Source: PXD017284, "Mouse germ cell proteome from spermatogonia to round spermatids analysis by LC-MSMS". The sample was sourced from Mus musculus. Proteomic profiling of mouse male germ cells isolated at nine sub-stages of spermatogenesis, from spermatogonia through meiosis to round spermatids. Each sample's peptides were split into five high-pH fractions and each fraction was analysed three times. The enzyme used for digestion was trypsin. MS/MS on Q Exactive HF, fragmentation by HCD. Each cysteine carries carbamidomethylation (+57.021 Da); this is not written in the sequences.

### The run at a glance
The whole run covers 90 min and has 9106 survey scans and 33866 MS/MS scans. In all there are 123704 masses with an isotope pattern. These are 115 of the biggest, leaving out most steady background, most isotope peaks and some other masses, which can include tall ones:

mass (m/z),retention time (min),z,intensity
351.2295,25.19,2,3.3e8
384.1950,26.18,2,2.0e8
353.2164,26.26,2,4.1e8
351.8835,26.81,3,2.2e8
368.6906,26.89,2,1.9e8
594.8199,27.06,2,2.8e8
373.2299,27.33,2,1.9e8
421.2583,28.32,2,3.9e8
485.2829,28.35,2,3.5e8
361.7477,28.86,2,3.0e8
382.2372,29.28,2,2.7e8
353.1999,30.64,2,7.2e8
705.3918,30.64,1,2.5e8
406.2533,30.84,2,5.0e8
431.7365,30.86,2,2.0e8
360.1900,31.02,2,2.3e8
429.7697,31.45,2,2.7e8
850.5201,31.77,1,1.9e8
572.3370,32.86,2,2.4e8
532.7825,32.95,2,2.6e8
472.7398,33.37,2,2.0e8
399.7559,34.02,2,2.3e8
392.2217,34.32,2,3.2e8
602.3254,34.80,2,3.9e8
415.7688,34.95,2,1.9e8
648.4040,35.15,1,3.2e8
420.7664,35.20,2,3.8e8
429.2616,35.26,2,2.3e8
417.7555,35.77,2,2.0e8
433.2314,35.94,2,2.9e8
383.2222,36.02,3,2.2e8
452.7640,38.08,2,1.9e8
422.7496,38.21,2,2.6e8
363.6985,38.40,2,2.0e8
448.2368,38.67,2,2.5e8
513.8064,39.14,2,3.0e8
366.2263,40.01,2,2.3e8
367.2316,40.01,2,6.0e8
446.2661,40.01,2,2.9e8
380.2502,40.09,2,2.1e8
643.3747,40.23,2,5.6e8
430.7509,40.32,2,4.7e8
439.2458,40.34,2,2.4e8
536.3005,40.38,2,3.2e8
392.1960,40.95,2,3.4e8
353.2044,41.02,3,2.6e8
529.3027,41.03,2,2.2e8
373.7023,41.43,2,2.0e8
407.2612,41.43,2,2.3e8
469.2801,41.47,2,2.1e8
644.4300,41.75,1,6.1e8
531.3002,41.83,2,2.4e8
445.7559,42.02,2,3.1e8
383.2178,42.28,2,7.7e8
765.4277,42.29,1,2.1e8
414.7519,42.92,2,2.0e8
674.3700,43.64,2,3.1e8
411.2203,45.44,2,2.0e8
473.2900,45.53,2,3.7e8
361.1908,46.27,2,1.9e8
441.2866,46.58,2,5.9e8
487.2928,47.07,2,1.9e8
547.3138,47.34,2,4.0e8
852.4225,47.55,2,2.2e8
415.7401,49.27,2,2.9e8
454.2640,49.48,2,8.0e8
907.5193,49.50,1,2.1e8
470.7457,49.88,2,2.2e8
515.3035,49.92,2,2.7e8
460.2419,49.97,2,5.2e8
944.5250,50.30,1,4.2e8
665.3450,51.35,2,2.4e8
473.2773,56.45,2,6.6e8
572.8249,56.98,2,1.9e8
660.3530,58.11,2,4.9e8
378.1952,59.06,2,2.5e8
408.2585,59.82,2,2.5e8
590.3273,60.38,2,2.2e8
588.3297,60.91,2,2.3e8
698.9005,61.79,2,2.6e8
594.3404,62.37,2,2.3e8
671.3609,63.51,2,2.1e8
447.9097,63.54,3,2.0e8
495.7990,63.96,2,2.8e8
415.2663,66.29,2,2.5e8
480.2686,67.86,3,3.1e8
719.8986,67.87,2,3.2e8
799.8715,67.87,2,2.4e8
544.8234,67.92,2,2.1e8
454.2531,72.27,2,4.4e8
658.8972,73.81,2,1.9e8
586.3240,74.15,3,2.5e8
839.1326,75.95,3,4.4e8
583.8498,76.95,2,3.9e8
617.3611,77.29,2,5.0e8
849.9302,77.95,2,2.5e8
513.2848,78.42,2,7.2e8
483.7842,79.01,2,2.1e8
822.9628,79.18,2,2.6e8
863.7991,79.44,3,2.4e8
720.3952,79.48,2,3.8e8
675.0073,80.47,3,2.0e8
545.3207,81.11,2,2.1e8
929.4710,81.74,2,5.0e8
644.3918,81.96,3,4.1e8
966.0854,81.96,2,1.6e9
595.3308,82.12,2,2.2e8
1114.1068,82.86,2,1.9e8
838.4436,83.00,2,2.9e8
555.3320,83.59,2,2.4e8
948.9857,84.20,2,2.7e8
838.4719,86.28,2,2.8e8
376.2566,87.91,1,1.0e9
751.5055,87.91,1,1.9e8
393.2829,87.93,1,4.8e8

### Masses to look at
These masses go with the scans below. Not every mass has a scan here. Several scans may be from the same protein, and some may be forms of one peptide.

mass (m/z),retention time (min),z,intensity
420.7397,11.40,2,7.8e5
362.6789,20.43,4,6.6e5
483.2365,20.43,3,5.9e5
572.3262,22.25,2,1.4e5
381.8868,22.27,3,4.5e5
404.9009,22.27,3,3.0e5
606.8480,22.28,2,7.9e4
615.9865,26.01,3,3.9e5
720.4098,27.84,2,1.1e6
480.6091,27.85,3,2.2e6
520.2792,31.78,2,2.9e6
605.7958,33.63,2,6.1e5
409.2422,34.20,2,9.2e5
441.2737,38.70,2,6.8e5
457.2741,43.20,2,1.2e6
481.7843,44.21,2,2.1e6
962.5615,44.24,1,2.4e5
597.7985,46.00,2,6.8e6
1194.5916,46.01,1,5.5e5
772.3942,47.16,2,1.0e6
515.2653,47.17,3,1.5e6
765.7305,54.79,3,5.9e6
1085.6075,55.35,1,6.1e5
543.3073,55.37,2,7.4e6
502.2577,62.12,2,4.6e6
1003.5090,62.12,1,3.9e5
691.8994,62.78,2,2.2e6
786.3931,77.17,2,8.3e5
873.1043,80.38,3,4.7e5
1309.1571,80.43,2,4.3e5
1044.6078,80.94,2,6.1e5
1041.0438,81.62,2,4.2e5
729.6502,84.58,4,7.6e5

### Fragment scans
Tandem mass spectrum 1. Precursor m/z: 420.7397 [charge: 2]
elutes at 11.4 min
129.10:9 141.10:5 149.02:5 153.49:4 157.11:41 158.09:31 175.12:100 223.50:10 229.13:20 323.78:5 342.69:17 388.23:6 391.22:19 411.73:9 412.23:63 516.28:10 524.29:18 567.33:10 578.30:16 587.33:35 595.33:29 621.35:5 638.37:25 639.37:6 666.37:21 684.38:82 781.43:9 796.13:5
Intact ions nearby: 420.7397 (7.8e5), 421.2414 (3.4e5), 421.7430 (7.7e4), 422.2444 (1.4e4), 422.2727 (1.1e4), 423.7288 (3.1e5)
Proposed peptide: RPAGAAAAR
Match confidence: 0.99
Other candidates: -
Interpreted peaks:
157.11,y1-H2O
158.09,y1-NH3
175.12,y1
229.13,y2-NH3
342.69,y8^2+
388.23,y4
411.73,precursor-H2O^2+
412.23,precursor-NH3^2+
516.28,y6
524.29,b6
567.33,a7
578.30,b7-NH3
587.33,y7
595.33,b7
638.37,a8
666.37,b8
684.38,y8

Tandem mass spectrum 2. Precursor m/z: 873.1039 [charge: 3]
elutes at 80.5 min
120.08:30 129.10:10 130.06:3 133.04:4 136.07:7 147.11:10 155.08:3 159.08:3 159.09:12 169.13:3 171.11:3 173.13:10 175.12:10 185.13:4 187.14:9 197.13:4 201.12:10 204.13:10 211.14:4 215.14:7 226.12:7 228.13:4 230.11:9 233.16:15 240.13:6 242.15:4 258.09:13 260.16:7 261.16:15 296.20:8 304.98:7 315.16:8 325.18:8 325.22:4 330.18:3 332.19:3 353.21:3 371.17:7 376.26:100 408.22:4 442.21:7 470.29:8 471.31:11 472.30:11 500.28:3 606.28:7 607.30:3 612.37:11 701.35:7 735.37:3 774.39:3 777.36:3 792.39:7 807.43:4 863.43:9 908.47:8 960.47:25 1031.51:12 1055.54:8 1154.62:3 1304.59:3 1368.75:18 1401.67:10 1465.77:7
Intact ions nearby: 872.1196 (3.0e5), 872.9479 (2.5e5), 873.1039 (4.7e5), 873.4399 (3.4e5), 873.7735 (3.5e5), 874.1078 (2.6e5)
Proposed peptide: SLNFGSLPGAVTAPCLAPTGVSWADK with an M+1 precursor
Match confidence: 0.90
Other candidates: -
Interpreted peaks:
120.08,immonium F
129.10,y1-H2O
133.04,immonium C(cam)
147.11,y1
159.09,immonium W
173.13,a2
201.12,b2
226.12,PGA internal
228.13,GAV internal
315.16,b3
325.18,PGAV internal
371.17,PCL internal
606.28,b6
701.35,y13^2+
960.47,y9
1031.51,y10
1401.67,y13

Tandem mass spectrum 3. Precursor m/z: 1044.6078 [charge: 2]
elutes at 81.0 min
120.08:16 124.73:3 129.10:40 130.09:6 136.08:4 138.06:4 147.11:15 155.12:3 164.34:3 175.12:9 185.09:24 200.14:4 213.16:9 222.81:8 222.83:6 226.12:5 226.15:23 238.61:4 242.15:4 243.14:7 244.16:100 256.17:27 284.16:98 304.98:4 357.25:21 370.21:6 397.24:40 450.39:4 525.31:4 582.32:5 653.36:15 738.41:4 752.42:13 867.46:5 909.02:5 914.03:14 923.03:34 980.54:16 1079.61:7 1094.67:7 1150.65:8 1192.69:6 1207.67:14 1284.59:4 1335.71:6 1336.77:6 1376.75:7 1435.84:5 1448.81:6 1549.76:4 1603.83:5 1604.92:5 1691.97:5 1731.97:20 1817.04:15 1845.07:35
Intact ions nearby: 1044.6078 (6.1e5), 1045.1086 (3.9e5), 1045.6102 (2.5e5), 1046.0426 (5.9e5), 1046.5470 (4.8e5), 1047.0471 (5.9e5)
Proposed peptide: (ac)-AAVLQQVLERPELNKLPK
Match confidence: 0.99
Other candidates: -
Interpreted peaks:
129.10,y1-H2O
130.09,y1-NH3
147.11,y1
185.09,b2
213.16,VL internal
226.15,y2-H2O
242.15,LQ internal
243.14,NK internal
244.16,y2
256.17,a3
284.16,b3
357.25,y3
370.21,LQQ internal
397.24,b4
582.32,PELNK internal
653.36,b6
752.42,b7
914.03,b16-H2O^2+
923.03,b16^2+
1094.67,y9
1150.65,b10
1376.75,b12
1691.97,y14
1731.97,b15

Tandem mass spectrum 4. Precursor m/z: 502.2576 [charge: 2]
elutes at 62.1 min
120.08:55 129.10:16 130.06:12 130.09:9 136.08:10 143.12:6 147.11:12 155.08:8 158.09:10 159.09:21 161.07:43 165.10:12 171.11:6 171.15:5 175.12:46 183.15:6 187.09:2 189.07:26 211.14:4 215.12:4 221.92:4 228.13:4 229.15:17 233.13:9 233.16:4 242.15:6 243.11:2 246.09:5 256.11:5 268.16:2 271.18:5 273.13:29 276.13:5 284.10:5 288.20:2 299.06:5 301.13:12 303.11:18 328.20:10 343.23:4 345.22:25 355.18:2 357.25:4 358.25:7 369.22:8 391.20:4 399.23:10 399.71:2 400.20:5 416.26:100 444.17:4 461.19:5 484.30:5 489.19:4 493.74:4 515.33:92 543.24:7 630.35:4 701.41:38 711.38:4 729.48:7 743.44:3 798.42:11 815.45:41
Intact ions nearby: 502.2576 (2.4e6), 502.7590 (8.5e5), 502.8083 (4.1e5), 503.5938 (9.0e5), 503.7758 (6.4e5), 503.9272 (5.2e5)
Proposed peptide: GMNWVAGLR
Match confidence: 0.99
Other candidates: -
Interpreted peaks:
143.12,VA-CO internal
158.09,y1-NH3
159.09,immonium W
161.07,a2
171.11,VA internal
175.12,y1
189.07,b2
228.13,VAG internal
242.15,AGL internal
246.09,MN internal
271.18,y2-NH3
273.13,NW-CO internal
288.20,y2
301.13,NW internal
303.11,b3
328.20,y3-NH3
345.22,y3
399.23,y4-NH3
399.71,y7-NH3^2+
400.20,NWV internal
416.26,y4
461.19,a4
489.19,b4
493.74,precursor-NH3^2+
515.33,y5
701.41,y6
798.42,y7-NH3
815.45,y7

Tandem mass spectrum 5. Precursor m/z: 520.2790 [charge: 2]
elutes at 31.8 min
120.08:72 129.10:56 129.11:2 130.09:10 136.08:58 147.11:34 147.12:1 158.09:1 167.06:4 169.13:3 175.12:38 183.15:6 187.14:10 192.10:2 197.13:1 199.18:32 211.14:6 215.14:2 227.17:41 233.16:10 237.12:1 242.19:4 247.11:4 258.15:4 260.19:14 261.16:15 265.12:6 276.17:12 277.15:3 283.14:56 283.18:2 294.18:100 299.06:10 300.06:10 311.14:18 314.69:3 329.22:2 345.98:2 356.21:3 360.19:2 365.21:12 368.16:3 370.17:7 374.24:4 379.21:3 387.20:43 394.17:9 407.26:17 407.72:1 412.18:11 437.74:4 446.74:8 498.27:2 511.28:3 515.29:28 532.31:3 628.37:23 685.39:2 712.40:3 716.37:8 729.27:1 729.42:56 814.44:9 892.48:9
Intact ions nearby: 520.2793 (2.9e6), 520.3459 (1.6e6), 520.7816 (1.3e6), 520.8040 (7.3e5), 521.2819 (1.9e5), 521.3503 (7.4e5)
Proposed peptide: FYTLKPDR
Match confidence: 0.99
Other candidates: -
Interpreted peaks:
120.08,immonium F
129.11,immonium R
136.08,immonium Y
158.09,y1-NH3
175.12,y1
187.14,TL-CO internal
197.13,TL-H2O internal
215.14,TL internal
237.12,YT-CO internal
242.19,LK internal
247.11,YT-H2O internal
258.15,y4^2+
265.12,YT internal
283.14,a2
311.14,b2
314.69,y5^2+
356.21,y6-H2O^2+
365.21,y6^2+
370.17,y3-NH3
387.20,y3
394.17,b3-H2O
412.18,b3
437.74,y7-H2O^2+
446.74,y7^2+
498.27,y4-NH3
511.28,precursor-H2O^2+
515.29,y4
628.37,y5
712.40,y6-NH3
729.42,y6
892.48,y7

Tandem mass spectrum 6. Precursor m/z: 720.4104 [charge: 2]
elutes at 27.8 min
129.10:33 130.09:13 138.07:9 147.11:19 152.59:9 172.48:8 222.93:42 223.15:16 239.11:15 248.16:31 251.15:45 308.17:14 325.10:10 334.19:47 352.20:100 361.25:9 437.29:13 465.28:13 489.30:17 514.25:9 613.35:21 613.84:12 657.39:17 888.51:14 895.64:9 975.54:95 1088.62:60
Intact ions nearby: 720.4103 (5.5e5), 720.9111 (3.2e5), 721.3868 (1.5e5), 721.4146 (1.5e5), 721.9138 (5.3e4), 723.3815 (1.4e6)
Proposed peptide: ITHLSGVKDQLTK
Match confidence: 0.99
Other candidates: -
Interpreted peaks:
129.10,y1-H2O
130.09,y1-NH3
147.11,y1
223.15,HL-CO internal
239.11,TH internal
248.16,y2
251.15,HL internal
334.19,b3-H2O
352.20,b3
361.25,y3
437.29,a4
465.28,b4
489.30,y4
613.35,y11^2+
888.51,y8
975.54,y9
1088.62,y10

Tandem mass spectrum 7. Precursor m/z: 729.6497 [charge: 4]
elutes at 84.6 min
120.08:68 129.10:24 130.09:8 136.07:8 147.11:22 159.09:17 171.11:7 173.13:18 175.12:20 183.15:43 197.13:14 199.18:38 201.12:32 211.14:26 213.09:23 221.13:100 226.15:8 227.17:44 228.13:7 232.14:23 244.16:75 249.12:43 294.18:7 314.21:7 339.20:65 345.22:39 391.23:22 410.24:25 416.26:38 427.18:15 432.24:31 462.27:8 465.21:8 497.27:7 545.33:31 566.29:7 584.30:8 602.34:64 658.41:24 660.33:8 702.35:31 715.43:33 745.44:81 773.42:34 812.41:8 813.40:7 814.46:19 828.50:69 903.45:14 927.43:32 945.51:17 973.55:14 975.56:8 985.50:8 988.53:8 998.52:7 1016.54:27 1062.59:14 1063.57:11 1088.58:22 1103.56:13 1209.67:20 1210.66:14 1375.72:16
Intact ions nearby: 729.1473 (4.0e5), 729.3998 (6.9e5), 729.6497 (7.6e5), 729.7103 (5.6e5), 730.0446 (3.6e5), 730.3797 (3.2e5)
Proposed peptide: ILLSQTTGMAIPLQASSLDDISLLSTPK with an M+2 precursor
Match confidence: 0.99
Other candidates: -
Interpreted peaks:
129.10,y1-H2O
130.09,y1-NH3
147.11,y1
199.18,a2
226.15,y2-H2O
227.17,b2
244.16,y2
314.21,LLS internal
339.20,PLQ internal
345.22,y3
410.24,PLQA internal
432.24,y4
497.27,PLQAS internal
545.33,y5
584.30,PLQASS internal
658.41,y6
745.44,y7
814.46,b8
945.51,b9
973.55,y9
998.52,b10-H2O
1016.54,b10
1088.58,y10
1375.72,y13

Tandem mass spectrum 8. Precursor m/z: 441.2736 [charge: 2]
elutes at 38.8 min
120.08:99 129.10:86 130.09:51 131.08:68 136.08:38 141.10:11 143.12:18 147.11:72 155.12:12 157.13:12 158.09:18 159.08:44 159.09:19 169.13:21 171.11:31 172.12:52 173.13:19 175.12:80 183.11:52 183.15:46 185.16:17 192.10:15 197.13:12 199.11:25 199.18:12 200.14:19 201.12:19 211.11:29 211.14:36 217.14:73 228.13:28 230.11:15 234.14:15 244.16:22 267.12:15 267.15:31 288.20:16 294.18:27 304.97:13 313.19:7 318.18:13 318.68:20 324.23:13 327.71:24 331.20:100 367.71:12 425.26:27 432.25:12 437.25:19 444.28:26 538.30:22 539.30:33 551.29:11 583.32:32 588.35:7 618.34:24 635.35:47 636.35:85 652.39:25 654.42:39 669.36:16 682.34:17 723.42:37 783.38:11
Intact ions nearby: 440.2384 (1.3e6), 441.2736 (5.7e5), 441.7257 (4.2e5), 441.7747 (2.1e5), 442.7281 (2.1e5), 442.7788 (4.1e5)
Proposed peptide: LNPILPSK
Match confidence: 0.85
Other candidates: -
Interpreted peaks:
129.10,y1-H2O
130.09,y1-NH3
147.11,y1
200.14,a2
211.11,b2-NH3
228.13,b2
234.14,y2
313.19,y3-H2O
324.23,PIL internal
327.71,y6^2+
331.20,y3
444.28,y4
654.42,y6

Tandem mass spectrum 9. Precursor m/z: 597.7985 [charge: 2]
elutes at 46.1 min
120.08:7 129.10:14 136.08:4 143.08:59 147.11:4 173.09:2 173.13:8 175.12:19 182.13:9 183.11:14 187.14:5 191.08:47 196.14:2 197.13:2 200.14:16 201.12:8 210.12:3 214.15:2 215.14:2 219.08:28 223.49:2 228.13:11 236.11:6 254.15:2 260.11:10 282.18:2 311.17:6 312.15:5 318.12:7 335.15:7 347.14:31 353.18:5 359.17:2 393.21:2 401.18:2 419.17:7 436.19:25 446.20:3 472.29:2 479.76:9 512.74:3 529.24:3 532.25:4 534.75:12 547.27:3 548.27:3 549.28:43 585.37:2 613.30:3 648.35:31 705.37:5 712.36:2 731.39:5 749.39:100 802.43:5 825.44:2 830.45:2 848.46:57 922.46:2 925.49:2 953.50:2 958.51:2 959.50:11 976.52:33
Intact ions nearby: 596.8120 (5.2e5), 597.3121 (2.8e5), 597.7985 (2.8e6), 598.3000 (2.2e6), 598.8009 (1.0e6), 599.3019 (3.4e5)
Proposed peptide: SMQVTVLTCR
Match confidence: 0.99
Other candidates: -
Interpreted peaks:
173.13,VT-CO internal
175.12,y1
183.11,VT-H2O internal
187.14,LT-CO internal
191.08,a2
197.13,LT-H2O internal
200.14,QV-CO internal
201.12,VT internal
215.14,LT internal
219.08,b2
228.13,QV internal
260.11,MQ internal
318.12,y2-NH3
335.15,y2
347.14,b3
359.17,MQV internal
419.17,y3-NH3
436.19,y3
446.20,b4
479.76,y8-H2O^2+
529.24,b5-H2O
532.25,y4-NH3
549.28,y4
648.35,y5
731.39,y6-H2O
749.39,y6
830.45,y7-H2O
848.46,y7
958.51,y8-H2O
959.50,y8-NH3
976.52,y8

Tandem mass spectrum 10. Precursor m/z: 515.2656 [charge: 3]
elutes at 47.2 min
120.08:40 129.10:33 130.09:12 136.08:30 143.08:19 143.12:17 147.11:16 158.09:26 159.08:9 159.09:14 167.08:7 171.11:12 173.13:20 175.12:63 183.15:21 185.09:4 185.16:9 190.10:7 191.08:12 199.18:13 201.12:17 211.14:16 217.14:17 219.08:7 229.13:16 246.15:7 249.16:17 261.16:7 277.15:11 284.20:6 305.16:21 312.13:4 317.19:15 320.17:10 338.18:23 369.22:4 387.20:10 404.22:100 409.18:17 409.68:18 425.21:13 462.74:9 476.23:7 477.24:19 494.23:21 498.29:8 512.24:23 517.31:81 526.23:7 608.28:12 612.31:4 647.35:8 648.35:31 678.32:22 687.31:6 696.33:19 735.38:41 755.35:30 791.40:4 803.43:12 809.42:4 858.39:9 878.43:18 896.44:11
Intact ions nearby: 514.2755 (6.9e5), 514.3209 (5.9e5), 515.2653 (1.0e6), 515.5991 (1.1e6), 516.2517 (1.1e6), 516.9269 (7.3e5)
Proposed peptide: SLHSSPSLSMISAAR
Match confidence: 0.99
Other candidates: -
Interpreted peaks:
143.08,AA internal
158.09,y1-NH3
159.08,SA internal
167.08,SP-H2O internal
173.13,a2
175.12,y1
185.09,SP internal
191.08,SM-CO internal
201.12,b2
219.08,SM internal
229.13,y2-NH3
246.15,y2
312.13,HSS internal
317.19,y3
320.17,b3-H2O
338.18,b3
387.20,y4-NH3
404.22,y4
425.21,b4
494.23,b5-H2O
512.24,b5
517.31,y5
648.35,y6
678.32,b7-H2O
696.33,b7
735.38,y7
791.40,b8-H2O
809.42,b8
878.43,b9-H2O
896.44,b9

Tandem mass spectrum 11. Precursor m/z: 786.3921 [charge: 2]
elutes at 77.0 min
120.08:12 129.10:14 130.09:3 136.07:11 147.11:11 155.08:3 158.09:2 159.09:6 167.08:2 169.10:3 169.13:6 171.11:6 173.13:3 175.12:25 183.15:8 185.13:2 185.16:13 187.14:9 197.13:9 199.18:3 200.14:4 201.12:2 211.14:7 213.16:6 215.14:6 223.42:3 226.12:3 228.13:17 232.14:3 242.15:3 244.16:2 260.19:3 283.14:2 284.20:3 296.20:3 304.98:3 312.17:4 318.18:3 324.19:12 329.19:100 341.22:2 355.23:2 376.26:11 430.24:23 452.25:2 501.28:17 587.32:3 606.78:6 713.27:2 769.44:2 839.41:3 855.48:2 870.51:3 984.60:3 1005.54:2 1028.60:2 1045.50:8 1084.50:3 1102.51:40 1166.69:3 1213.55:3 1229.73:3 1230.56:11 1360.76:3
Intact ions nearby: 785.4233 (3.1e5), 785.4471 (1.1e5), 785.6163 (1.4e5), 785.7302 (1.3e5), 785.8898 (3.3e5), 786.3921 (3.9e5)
Proposed peptide: no reliable match

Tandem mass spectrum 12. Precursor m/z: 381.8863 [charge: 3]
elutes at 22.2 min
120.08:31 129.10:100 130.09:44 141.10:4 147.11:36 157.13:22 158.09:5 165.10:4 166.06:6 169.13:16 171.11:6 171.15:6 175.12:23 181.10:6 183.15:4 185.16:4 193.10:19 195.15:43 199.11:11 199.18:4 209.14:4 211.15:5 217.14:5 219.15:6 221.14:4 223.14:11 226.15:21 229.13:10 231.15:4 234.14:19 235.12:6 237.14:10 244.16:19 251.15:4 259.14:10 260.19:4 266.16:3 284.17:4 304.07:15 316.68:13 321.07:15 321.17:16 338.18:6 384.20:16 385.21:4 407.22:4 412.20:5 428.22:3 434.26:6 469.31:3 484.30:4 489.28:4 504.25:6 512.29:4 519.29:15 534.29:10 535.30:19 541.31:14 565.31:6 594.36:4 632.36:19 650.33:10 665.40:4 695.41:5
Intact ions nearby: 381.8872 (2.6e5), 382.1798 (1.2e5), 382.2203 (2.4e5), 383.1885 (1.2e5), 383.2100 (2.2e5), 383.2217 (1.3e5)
Proposed peptide: KFVHPTLSSK
Match confidence: 0.99
Other candidates: -
Interpreted peaks:
120.08,immonium F
129.10,y1-H2O
130.09,y1-NH3
147.11,y1
234.14,y2
259.14,b2-NH3
316.68,y6^2+
321.17,y3
384.20,FVH internal
385.21,y7^2+
434.26,y4
484.30,a4
512.29,b4
535.30,y5
632.36,y6

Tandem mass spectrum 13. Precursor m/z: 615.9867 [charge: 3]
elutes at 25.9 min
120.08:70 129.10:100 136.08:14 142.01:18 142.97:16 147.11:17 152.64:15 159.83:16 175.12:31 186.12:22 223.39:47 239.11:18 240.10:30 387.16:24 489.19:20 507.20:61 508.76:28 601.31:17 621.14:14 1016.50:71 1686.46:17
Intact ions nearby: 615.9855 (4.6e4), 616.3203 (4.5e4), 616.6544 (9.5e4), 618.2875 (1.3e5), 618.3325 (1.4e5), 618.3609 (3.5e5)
Proposed peptide: KGTHQLYSTSHDRSVK with an M+2 precursor
Match confidence: 0.60
Other candidates: -
Interpreted peaks:
129.10,y1-H2O
136.08,immonium Y
147.11,y1
186.12,b2
508.76,b9^2+
1016.50,b9

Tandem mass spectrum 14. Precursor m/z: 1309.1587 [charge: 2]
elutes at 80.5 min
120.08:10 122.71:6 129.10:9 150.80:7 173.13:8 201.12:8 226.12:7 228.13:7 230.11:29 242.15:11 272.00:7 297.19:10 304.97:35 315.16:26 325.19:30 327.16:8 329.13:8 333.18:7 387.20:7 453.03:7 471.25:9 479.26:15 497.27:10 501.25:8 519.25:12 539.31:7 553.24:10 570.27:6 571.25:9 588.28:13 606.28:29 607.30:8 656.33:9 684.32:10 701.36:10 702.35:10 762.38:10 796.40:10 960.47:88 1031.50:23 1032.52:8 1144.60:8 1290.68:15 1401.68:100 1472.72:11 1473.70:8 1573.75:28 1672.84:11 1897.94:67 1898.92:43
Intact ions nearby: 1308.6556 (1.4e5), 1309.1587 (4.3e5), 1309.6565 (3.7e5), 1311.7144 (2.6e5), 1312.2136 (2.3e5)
Proposed peptide: SLNFGSLPGAVTAPCLAPTGVSWADK with an M+1 precursor
Match confidence: 0.99
Other candidates: -
Interpreted peaks:
120.08,immonium F
129.10,y1-H2O
173.13,a2
201.12,b2
226.12,PGA internal
228.13,LN internal
315.16,b3
325.19,PGAV internal
327.16,APTG internal
333.18,y3
497.27,PGAVTA internal
501.25,b5-H2O
519.25,b5
588.28,b6-H2O
606.28,b6
702.35,b7-NH3
762.38,y7
960.47,y9
1031.50,y10
1144.60,b12
1401.68,y13
1472.72,b15
1573.75,y15
1672.84,y16
1897.94,y19

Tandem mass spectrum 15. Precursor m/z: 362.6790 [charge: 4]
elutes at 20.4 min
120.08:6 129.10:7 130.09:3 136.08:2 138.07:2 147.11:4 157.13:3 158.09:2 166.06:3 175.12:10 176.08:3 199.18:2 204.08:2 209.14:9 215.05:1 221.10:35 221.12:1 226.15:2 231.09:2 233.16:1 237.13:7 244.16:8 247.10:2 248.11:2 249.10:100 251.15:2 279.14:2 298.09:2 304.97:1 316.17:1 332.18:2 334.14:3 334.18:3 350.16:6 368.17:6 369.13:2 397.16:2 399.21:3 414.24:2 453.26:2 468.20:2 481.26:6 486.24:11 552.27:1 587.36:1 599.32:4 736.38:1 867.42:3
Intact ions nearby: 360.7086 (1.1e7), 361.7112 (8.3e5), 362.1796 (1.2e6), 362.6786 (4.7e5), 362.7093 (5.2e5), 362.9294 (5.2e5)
Proposed peptide: LACHVMHLSSHR
Match confidence: 0.90
Other candidates: -
Interpreted peaks:
157.13,a2
158.09,y1-NH3
175.12,y1
399.21,y3
486.24,y4
552.27,y9^2+
599.32,y5
736.38,y6
867.42,y7

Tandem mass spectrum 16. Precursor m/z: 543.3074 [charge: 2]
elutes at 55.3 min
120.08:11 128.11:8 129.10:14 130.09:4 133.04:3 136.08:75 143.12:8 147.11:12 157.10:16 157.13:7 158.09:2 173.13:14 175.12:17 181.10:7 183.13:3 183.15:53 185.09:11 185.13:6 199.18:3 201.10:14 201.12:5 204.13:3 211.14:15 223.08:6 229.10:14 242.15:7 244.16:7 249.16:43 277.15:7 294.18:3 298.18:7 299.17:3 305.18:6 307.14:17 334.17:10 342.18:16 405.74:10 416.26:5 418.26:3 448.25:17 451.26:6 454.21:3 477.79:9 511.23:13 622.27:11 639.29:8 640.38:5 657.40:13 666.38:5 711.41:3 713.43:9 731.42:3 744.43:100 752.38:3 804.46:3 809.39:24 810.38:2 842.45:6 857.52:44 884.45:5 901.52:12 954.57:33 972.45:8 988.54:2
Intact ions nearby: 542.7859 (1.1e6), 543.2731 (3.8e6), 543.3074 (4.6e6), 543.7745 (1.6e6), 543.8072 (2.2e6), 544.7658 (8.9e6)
Proposed peptide: MPISLQQIR
Match confidence: 0.99
Other candidates: -
Interpreted peaks:
158.09,y1-NH3
175.12,y1
201.10,a2
229.10,b2
298.18,PIS internal
342.18,b3
416.26,y3
477.79,y8^2+
640.38,y5-NH3
657.40,y5
744.43,y6
857.52,y7
954.57,y8
Another precursor seems to contribute: LYGIQGFCK/2 at m/z 543.27, with y1 147.11, b2 277.15, y2 307.14, b3 334.17, y3 454.21, y4 511.23, y5 639.29, y6 752.38, y7 809.39, y8 972.45

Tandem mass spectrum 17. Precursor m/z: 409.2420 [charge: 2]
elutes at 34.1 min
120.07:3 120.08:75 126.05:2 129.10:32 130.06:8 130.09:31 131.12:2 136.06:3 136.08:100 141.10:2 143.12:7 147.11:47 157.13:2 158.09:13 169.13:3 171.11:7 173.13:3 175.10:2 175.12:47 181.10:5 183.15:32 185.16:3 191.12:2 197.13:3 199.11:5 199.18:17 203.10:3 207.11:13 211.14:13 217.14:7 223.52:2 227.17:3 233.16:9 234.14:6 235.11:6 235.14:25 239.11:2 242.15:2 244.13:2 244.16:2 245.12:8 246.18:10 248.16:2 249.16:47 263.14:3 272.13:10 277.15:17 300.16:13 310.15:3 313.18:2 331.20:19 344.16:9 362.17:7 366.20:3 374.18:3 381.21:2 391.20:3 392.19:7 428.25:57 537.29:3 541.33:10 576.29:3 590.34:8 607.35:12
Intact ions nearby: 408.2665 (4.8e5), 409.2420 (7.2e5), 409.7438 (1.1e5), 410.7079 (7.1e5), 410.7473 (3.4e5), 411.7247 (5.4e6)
Proposed peptide: YLLPPSK
Match confidence: 0.95
Other candidates: -
Interpreted peaks:
129.10,y1-H2O
130.09,y1-NH3
136.08,immonium Y
147.11,y1
183.15,LP-CO internal
199.18,LL-CO internal
211.14,LP internal
227.17,LL internal
234.14,y2
249.16,a2
277.15,b2
313.18,y3-H2O
331.20,y3
428.25,y4
541.33,y5

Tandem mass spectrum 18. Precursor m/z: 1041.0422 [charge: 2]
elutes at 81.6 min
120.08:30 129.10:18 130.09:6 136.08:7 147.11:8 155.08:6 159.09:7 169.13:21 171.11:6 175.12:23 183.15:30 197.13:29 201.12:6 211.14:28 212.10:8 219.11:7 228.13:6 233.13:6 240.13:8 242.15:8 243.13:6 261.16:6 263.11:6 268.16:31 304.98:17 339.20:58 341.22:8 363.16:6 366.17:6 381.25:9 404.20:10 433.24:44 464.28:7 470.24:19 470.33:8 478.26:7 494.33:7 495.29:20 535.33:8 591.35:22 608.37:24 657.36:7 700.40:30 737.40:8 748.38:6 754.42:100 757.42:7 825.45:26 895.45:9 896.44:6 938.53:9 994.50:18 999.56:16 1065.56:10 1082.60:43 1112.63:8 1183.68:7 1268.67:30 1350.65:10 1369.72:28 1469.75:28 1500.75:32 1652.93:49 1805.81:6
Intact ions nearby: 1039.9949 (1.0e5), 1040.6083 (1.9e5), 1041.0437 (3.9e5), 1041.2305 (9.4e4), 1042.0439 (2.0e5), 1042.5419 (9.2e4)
Proposed peptide: LEPLQMTWGSLAPPLGNTR
Match confidence: 0.99
Other candidates: -
Interpreted peaks:
159.09,immonium W
175.12,y1
243.13,b2
268.16,PLG internal
339.20,PLQ internal
470.24,PLQM internal
657.36,y6
737.40,y7-NH3
754.42,y7
825.45,y8
938.53,y9
1065.56,y11-NH3
1082.60,y11
1268.67,y12
1369.72,y13
1500.75,y14

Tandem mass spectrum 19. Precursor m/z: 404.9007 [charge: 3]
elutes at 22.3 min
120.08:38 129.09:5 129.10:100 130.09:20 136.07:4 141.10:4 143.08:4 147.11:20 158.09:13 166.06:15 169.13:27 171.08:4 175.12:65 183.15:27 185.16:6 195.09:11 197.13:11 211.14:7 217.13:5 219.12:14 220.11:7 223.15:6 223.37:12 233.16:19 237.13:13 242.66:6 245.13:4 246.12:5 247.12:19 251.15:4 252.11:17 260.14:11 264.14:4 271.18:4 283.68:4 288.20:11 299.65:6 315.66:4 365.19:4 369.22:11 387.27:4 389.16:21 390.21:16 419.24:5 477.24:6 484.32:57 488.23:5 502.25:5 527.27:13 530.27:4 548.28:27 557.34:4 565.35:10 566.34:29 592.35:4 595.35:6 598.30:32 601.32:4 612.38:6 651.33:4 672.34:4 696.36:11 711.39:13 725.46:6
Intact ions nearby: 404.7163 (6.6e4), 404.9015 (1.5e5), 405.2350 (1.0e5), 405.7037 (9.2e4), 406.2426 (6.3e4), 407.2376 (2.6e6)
Proposed peptide: VHGGHLQPVLR
Match confidence: 0.99
Other candidates: -
Interpreted peaks:
158.09,y1-NH3
175.12,y1
219.12,b2-H2O
237.13,b2
242.66,y4^2+
252.11,HGG internal
271.18,y2-NH3
288.20,y2
365.19,b7^2+
387.27,y3
389.16,HGGH internal
484.32,y4
488.23,b5
595.35,y5-NH3
601.32,b6
612.38,y5
725.46,y6

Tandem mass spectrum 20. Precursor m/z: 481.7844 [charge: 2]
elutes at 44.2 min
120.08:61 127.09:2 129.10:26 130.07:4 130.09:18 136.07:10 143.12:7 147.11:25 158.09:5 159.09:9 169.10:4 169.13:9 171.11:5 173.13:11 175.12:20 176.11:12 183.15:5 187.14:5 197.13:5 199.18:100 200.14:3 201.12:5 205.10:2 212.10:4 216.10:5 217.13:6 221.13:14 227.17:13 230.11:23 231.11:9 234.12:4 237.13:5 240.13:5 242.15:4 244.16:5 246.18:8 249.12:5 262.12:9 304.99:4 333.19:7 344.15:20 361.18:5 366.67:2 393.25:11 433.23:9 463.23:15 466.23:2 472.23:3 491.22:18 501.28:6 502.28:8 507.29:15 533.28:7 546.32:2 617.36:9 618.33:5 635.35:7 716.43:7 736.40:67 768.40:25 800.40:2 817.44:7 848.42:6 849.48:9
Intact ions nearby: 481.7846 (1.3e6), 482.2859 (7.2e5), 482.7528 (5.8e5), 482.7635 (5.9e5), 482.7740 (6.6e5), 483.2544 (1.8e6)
Proposed peptide: LITQNFVK
Match confidence: 0.99
Other candidates: -
Interpreted peaks:
120.08,immonium F
129.10,y1-H2O
130.09,y1-NH3
147.11,y1
199.18,a2
212.10,TQ-H2O internal
227.17,b2
230.11,TQ internal
234.12,NF-CO internal
246.18,y2
262.12,NF internal
344.15,TQN internal
361.18,NFV internal
393.25,y3
491.22,TQNF internal
507.29,y4
618.33,y5-NH3
635.35,y5
736.40,y6
849.48,y7

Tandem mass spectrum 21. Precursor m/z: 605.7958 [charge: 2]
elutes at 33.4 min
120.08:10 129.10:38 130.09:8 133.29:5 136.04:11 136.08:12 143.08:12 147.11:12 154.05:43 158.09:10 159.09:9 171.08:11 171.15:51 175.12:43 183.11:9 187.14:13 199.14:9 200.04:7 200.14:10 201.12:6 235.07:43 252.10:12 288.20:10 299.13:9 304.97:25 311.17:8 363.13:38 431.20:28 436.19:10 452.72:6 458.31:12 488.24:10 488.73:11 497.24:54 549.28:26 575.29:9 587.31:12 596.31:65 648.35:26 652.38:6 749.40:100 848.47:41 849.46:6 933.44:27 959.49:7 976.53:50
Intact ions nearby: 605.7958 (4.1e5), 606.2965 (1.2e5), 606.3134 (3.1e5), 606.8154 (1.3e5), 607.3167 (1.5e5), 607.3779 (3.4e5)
Compared with scan 9, this peptide measures about 15.99 Da heavier. Shared peaks include that scan's y1, y3, y4, y5, y6, y7 and y8. Shifted by that mass: that scan's b2 to 235.07, b3 to 363.13.
Proposed peptide: SM(ox)QVTVLTCR
Match confidence: 0.99
Other candidates: -
Interpreted peaks:
158.09,y1-NH3
171.08,b2-CH4SO
175.12,y1
183.11,VT-H2O internal
201.12,VT internal
235.07,b2
299.13,b3-CH4SO
363.13,b3
436.19,y3
549.28,y4
648.35,y5
749.40,y6
848.47,y7
959.49,y8-NH3
976.53,y8

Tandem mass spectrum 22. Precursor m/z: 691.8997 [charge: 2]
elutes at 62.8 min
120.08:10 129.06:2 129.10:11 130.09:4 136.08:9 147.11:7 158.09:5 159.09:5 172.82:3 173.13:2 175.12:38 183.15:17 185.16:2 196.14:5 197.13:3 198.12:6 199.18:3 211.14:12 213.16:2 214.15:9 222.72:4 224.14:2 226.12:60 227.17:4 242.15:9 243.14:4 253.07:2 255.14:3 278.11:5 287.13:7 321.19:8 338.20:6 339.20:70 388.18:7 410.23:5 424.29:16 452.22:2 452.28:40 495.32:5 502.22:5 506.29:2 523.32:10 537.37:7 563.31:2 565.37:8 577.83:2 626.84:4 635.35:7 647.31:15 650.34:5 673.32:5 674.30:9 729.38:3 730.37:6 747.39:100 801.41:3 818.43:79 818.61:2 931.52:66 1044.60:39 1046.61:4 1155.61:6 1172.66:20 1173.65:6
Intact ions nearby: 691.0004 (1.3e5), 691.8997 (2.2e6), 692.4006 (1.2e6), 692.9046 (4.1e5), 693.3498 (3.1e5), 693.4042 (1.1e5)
Proposed peptide: LPQLLAPSSTSLR
Match confidence: 0.99
Other candidates: -
Interpreted peaks:
158.09,y1-NH3
175.12,y1
183.15,a2
198.12,PQ-CO internal
199.18,LL-CO internal
211.14,b2
214.15,QL-CO internal
226.12,PQ internal
227.17,LL internal
242.15,QL internal
321.19,b3-H2O
339.20,b3
424.29,a4
452.28,b4
523.32,PQLLA internal
537.37,a5
563.31,y5
565.37,b5
577.83,y11-H2O^2+
626.84,y12-NH3^2+
635.35,y12^2+
650.34,y6
729.38,y7-H2O
730.37,y7-NH3
747.39,y7
801.41,y8-NH3
818.43,y8
931.52,y9
1044.60,y10
1172.66,y11

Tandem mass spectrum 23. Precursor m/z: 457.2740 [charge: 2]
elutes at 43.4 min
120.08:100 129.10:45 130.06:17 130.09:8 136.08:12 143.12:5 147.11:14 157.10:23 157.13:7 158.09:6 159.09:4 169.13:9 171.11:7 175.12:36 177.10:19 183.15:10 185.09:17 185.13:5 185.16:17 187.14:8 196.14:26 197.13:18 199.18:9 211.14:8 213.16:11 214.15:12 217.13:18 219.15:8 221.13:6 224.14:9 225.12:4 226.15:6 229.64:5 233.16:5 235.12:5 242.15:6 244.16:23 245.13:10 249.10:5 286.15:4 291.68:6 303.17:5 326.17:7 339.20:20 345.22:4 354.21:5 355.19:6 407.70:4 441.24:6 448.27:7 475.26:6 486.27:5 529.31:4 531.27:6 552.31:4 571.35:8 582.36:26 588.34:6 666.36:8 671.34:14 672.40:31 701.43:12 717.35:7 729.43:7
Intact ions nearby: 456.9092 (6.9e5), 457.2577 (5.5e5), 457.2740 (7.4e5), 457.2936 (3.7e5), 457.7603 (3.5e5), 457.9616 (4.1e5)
Proposed peptide: QLTLPVSR
Match confidence: 0.98
Other candidates: -
Interpreted peaks:
158.09,y1-NH3
175.12,y1
214.15,a2
221.13,y4-NH3^2+
224.14,b2-H2O
225.12,b2-NH3
229.64,y4^2+
242.15,b2
245.13,y2-NH3
326.17,b3-NH3
441.24,y4-NH3
448.27,precursor-H2O^2+
571.35,y5
672.40,y6

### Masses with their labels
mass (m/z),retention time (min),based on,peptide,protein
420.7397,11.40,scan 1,RPAGAAAAR,Thap11
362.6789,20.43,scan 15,LACHVMHLSSHR,Wdr6
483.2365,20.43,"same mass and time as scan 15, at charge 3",LACHVMHLSSHR,Wdr6
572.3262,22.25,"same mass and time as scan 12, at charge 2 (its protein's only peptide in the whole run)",KFVHPTLSSK,Reep1 (rests on one peptide)
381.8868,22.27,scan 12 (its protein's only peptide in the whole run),KFVHPTLSSK,Reep1 (rests on one peptide)
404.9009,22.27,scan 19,VHGGHLQPVLR,Wdr6
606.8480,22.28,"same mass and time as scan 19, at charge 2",VHGGHLQPVLR,Wdr6
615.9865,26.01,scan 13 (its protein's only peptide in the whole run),KGTHQLYSTSHDRSVK with an M+2 precursor (uncertain),"Rrp9, if the peptide is right (rests on one peptide)"
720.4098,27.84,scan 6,ITHLSGVKDQLTK,Tpr
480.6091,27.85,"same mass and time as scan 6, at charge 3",ITHLSGVKDQLTK,Tpr
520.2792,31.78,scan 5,FYTLKPDR,Nmral1
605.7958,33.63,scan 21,SM(ox)QVTVLTCR,Psmg1
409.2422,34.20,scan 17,YLLPPSK,Wdr6
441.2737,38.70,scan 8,LNPILPSK,Gli3
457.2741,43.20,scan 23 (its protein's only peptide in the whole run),QLTLPVSR,Rft1 (rests on one peptide)
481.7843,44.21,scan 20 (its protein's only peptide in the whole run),LITQNFVK,Mageb11 (rests on one peptide)
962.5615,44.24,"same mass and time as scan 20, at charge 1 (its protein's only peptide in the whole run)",LITQNFVK,Mageb11 (rests on one peptide)
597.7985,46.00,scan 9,SMQVTVLTCR,Psmg1
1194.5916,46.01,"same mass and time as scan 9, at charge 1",SMQVTVLTCR,Psmg1
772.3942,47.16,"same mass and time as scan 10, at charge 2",SLHSSPSLSMISAAR,Gli3
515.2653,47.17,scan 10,SLHSSPSLSMISAAR,Gli3
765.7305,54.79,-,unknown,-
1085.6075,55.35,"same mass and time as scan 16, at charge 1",MPISLQQIR,Pbrm1
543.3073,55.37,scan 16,MPISLQQIR,Pbrm1
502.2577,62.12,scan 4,GMNWVAGLR,Wdr6
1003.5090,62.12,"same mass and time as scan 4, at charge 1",GMNWVAGLR,Wdr6
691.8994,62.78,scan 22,LPQLLAPSSTSLR,Dock6
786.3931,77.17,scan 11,unknown,-
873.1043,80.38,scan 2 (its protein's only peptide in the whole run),SLNFGSLPGAVTAPCLAPTGVSWADK with an M+1 precursor,Scaper (rests on one peptide)
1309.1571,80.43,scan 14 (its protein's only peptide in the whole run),SLNFGSLPGAVTAPCLAPTGVSWADK with an M+1 precursor,Scaper (rests on one peptide)
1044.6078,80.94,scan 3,(ac)-AAVLQQVLERPELNKLPK,Tpr
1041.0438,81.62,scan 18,LEPLQMTWGSLAPPLGNTR,Ppp6r1
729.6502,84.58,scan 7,ILLSQTTGMAIPLQASSLDDISLLSTPK with an M+2 precursor,Tpr

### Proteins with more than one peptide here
- Scans 3, 6 and 7: 3 peptides of Nucleoprotein TPR (Tpr, F6ZDS4). These scans cover residues 76-93, 690-717 and 1634-1646 of its 2431 residues.
- Scans 4, 15, 17 and 19: 4 peptides of tRNA (34-2'-O)-methyltransferase regulator WDR6 (Wdr6, Q99ME2). These scans cover residues 484-490, 596-606, 612-620 and 828-839 of its 1125 residues.
- Scans 8 and 10: 2 peptides of Transcriptional activator GLI3 (Gli3, Q61602). These scans cover residues 206-220 and 793-800 of its 1583 residues.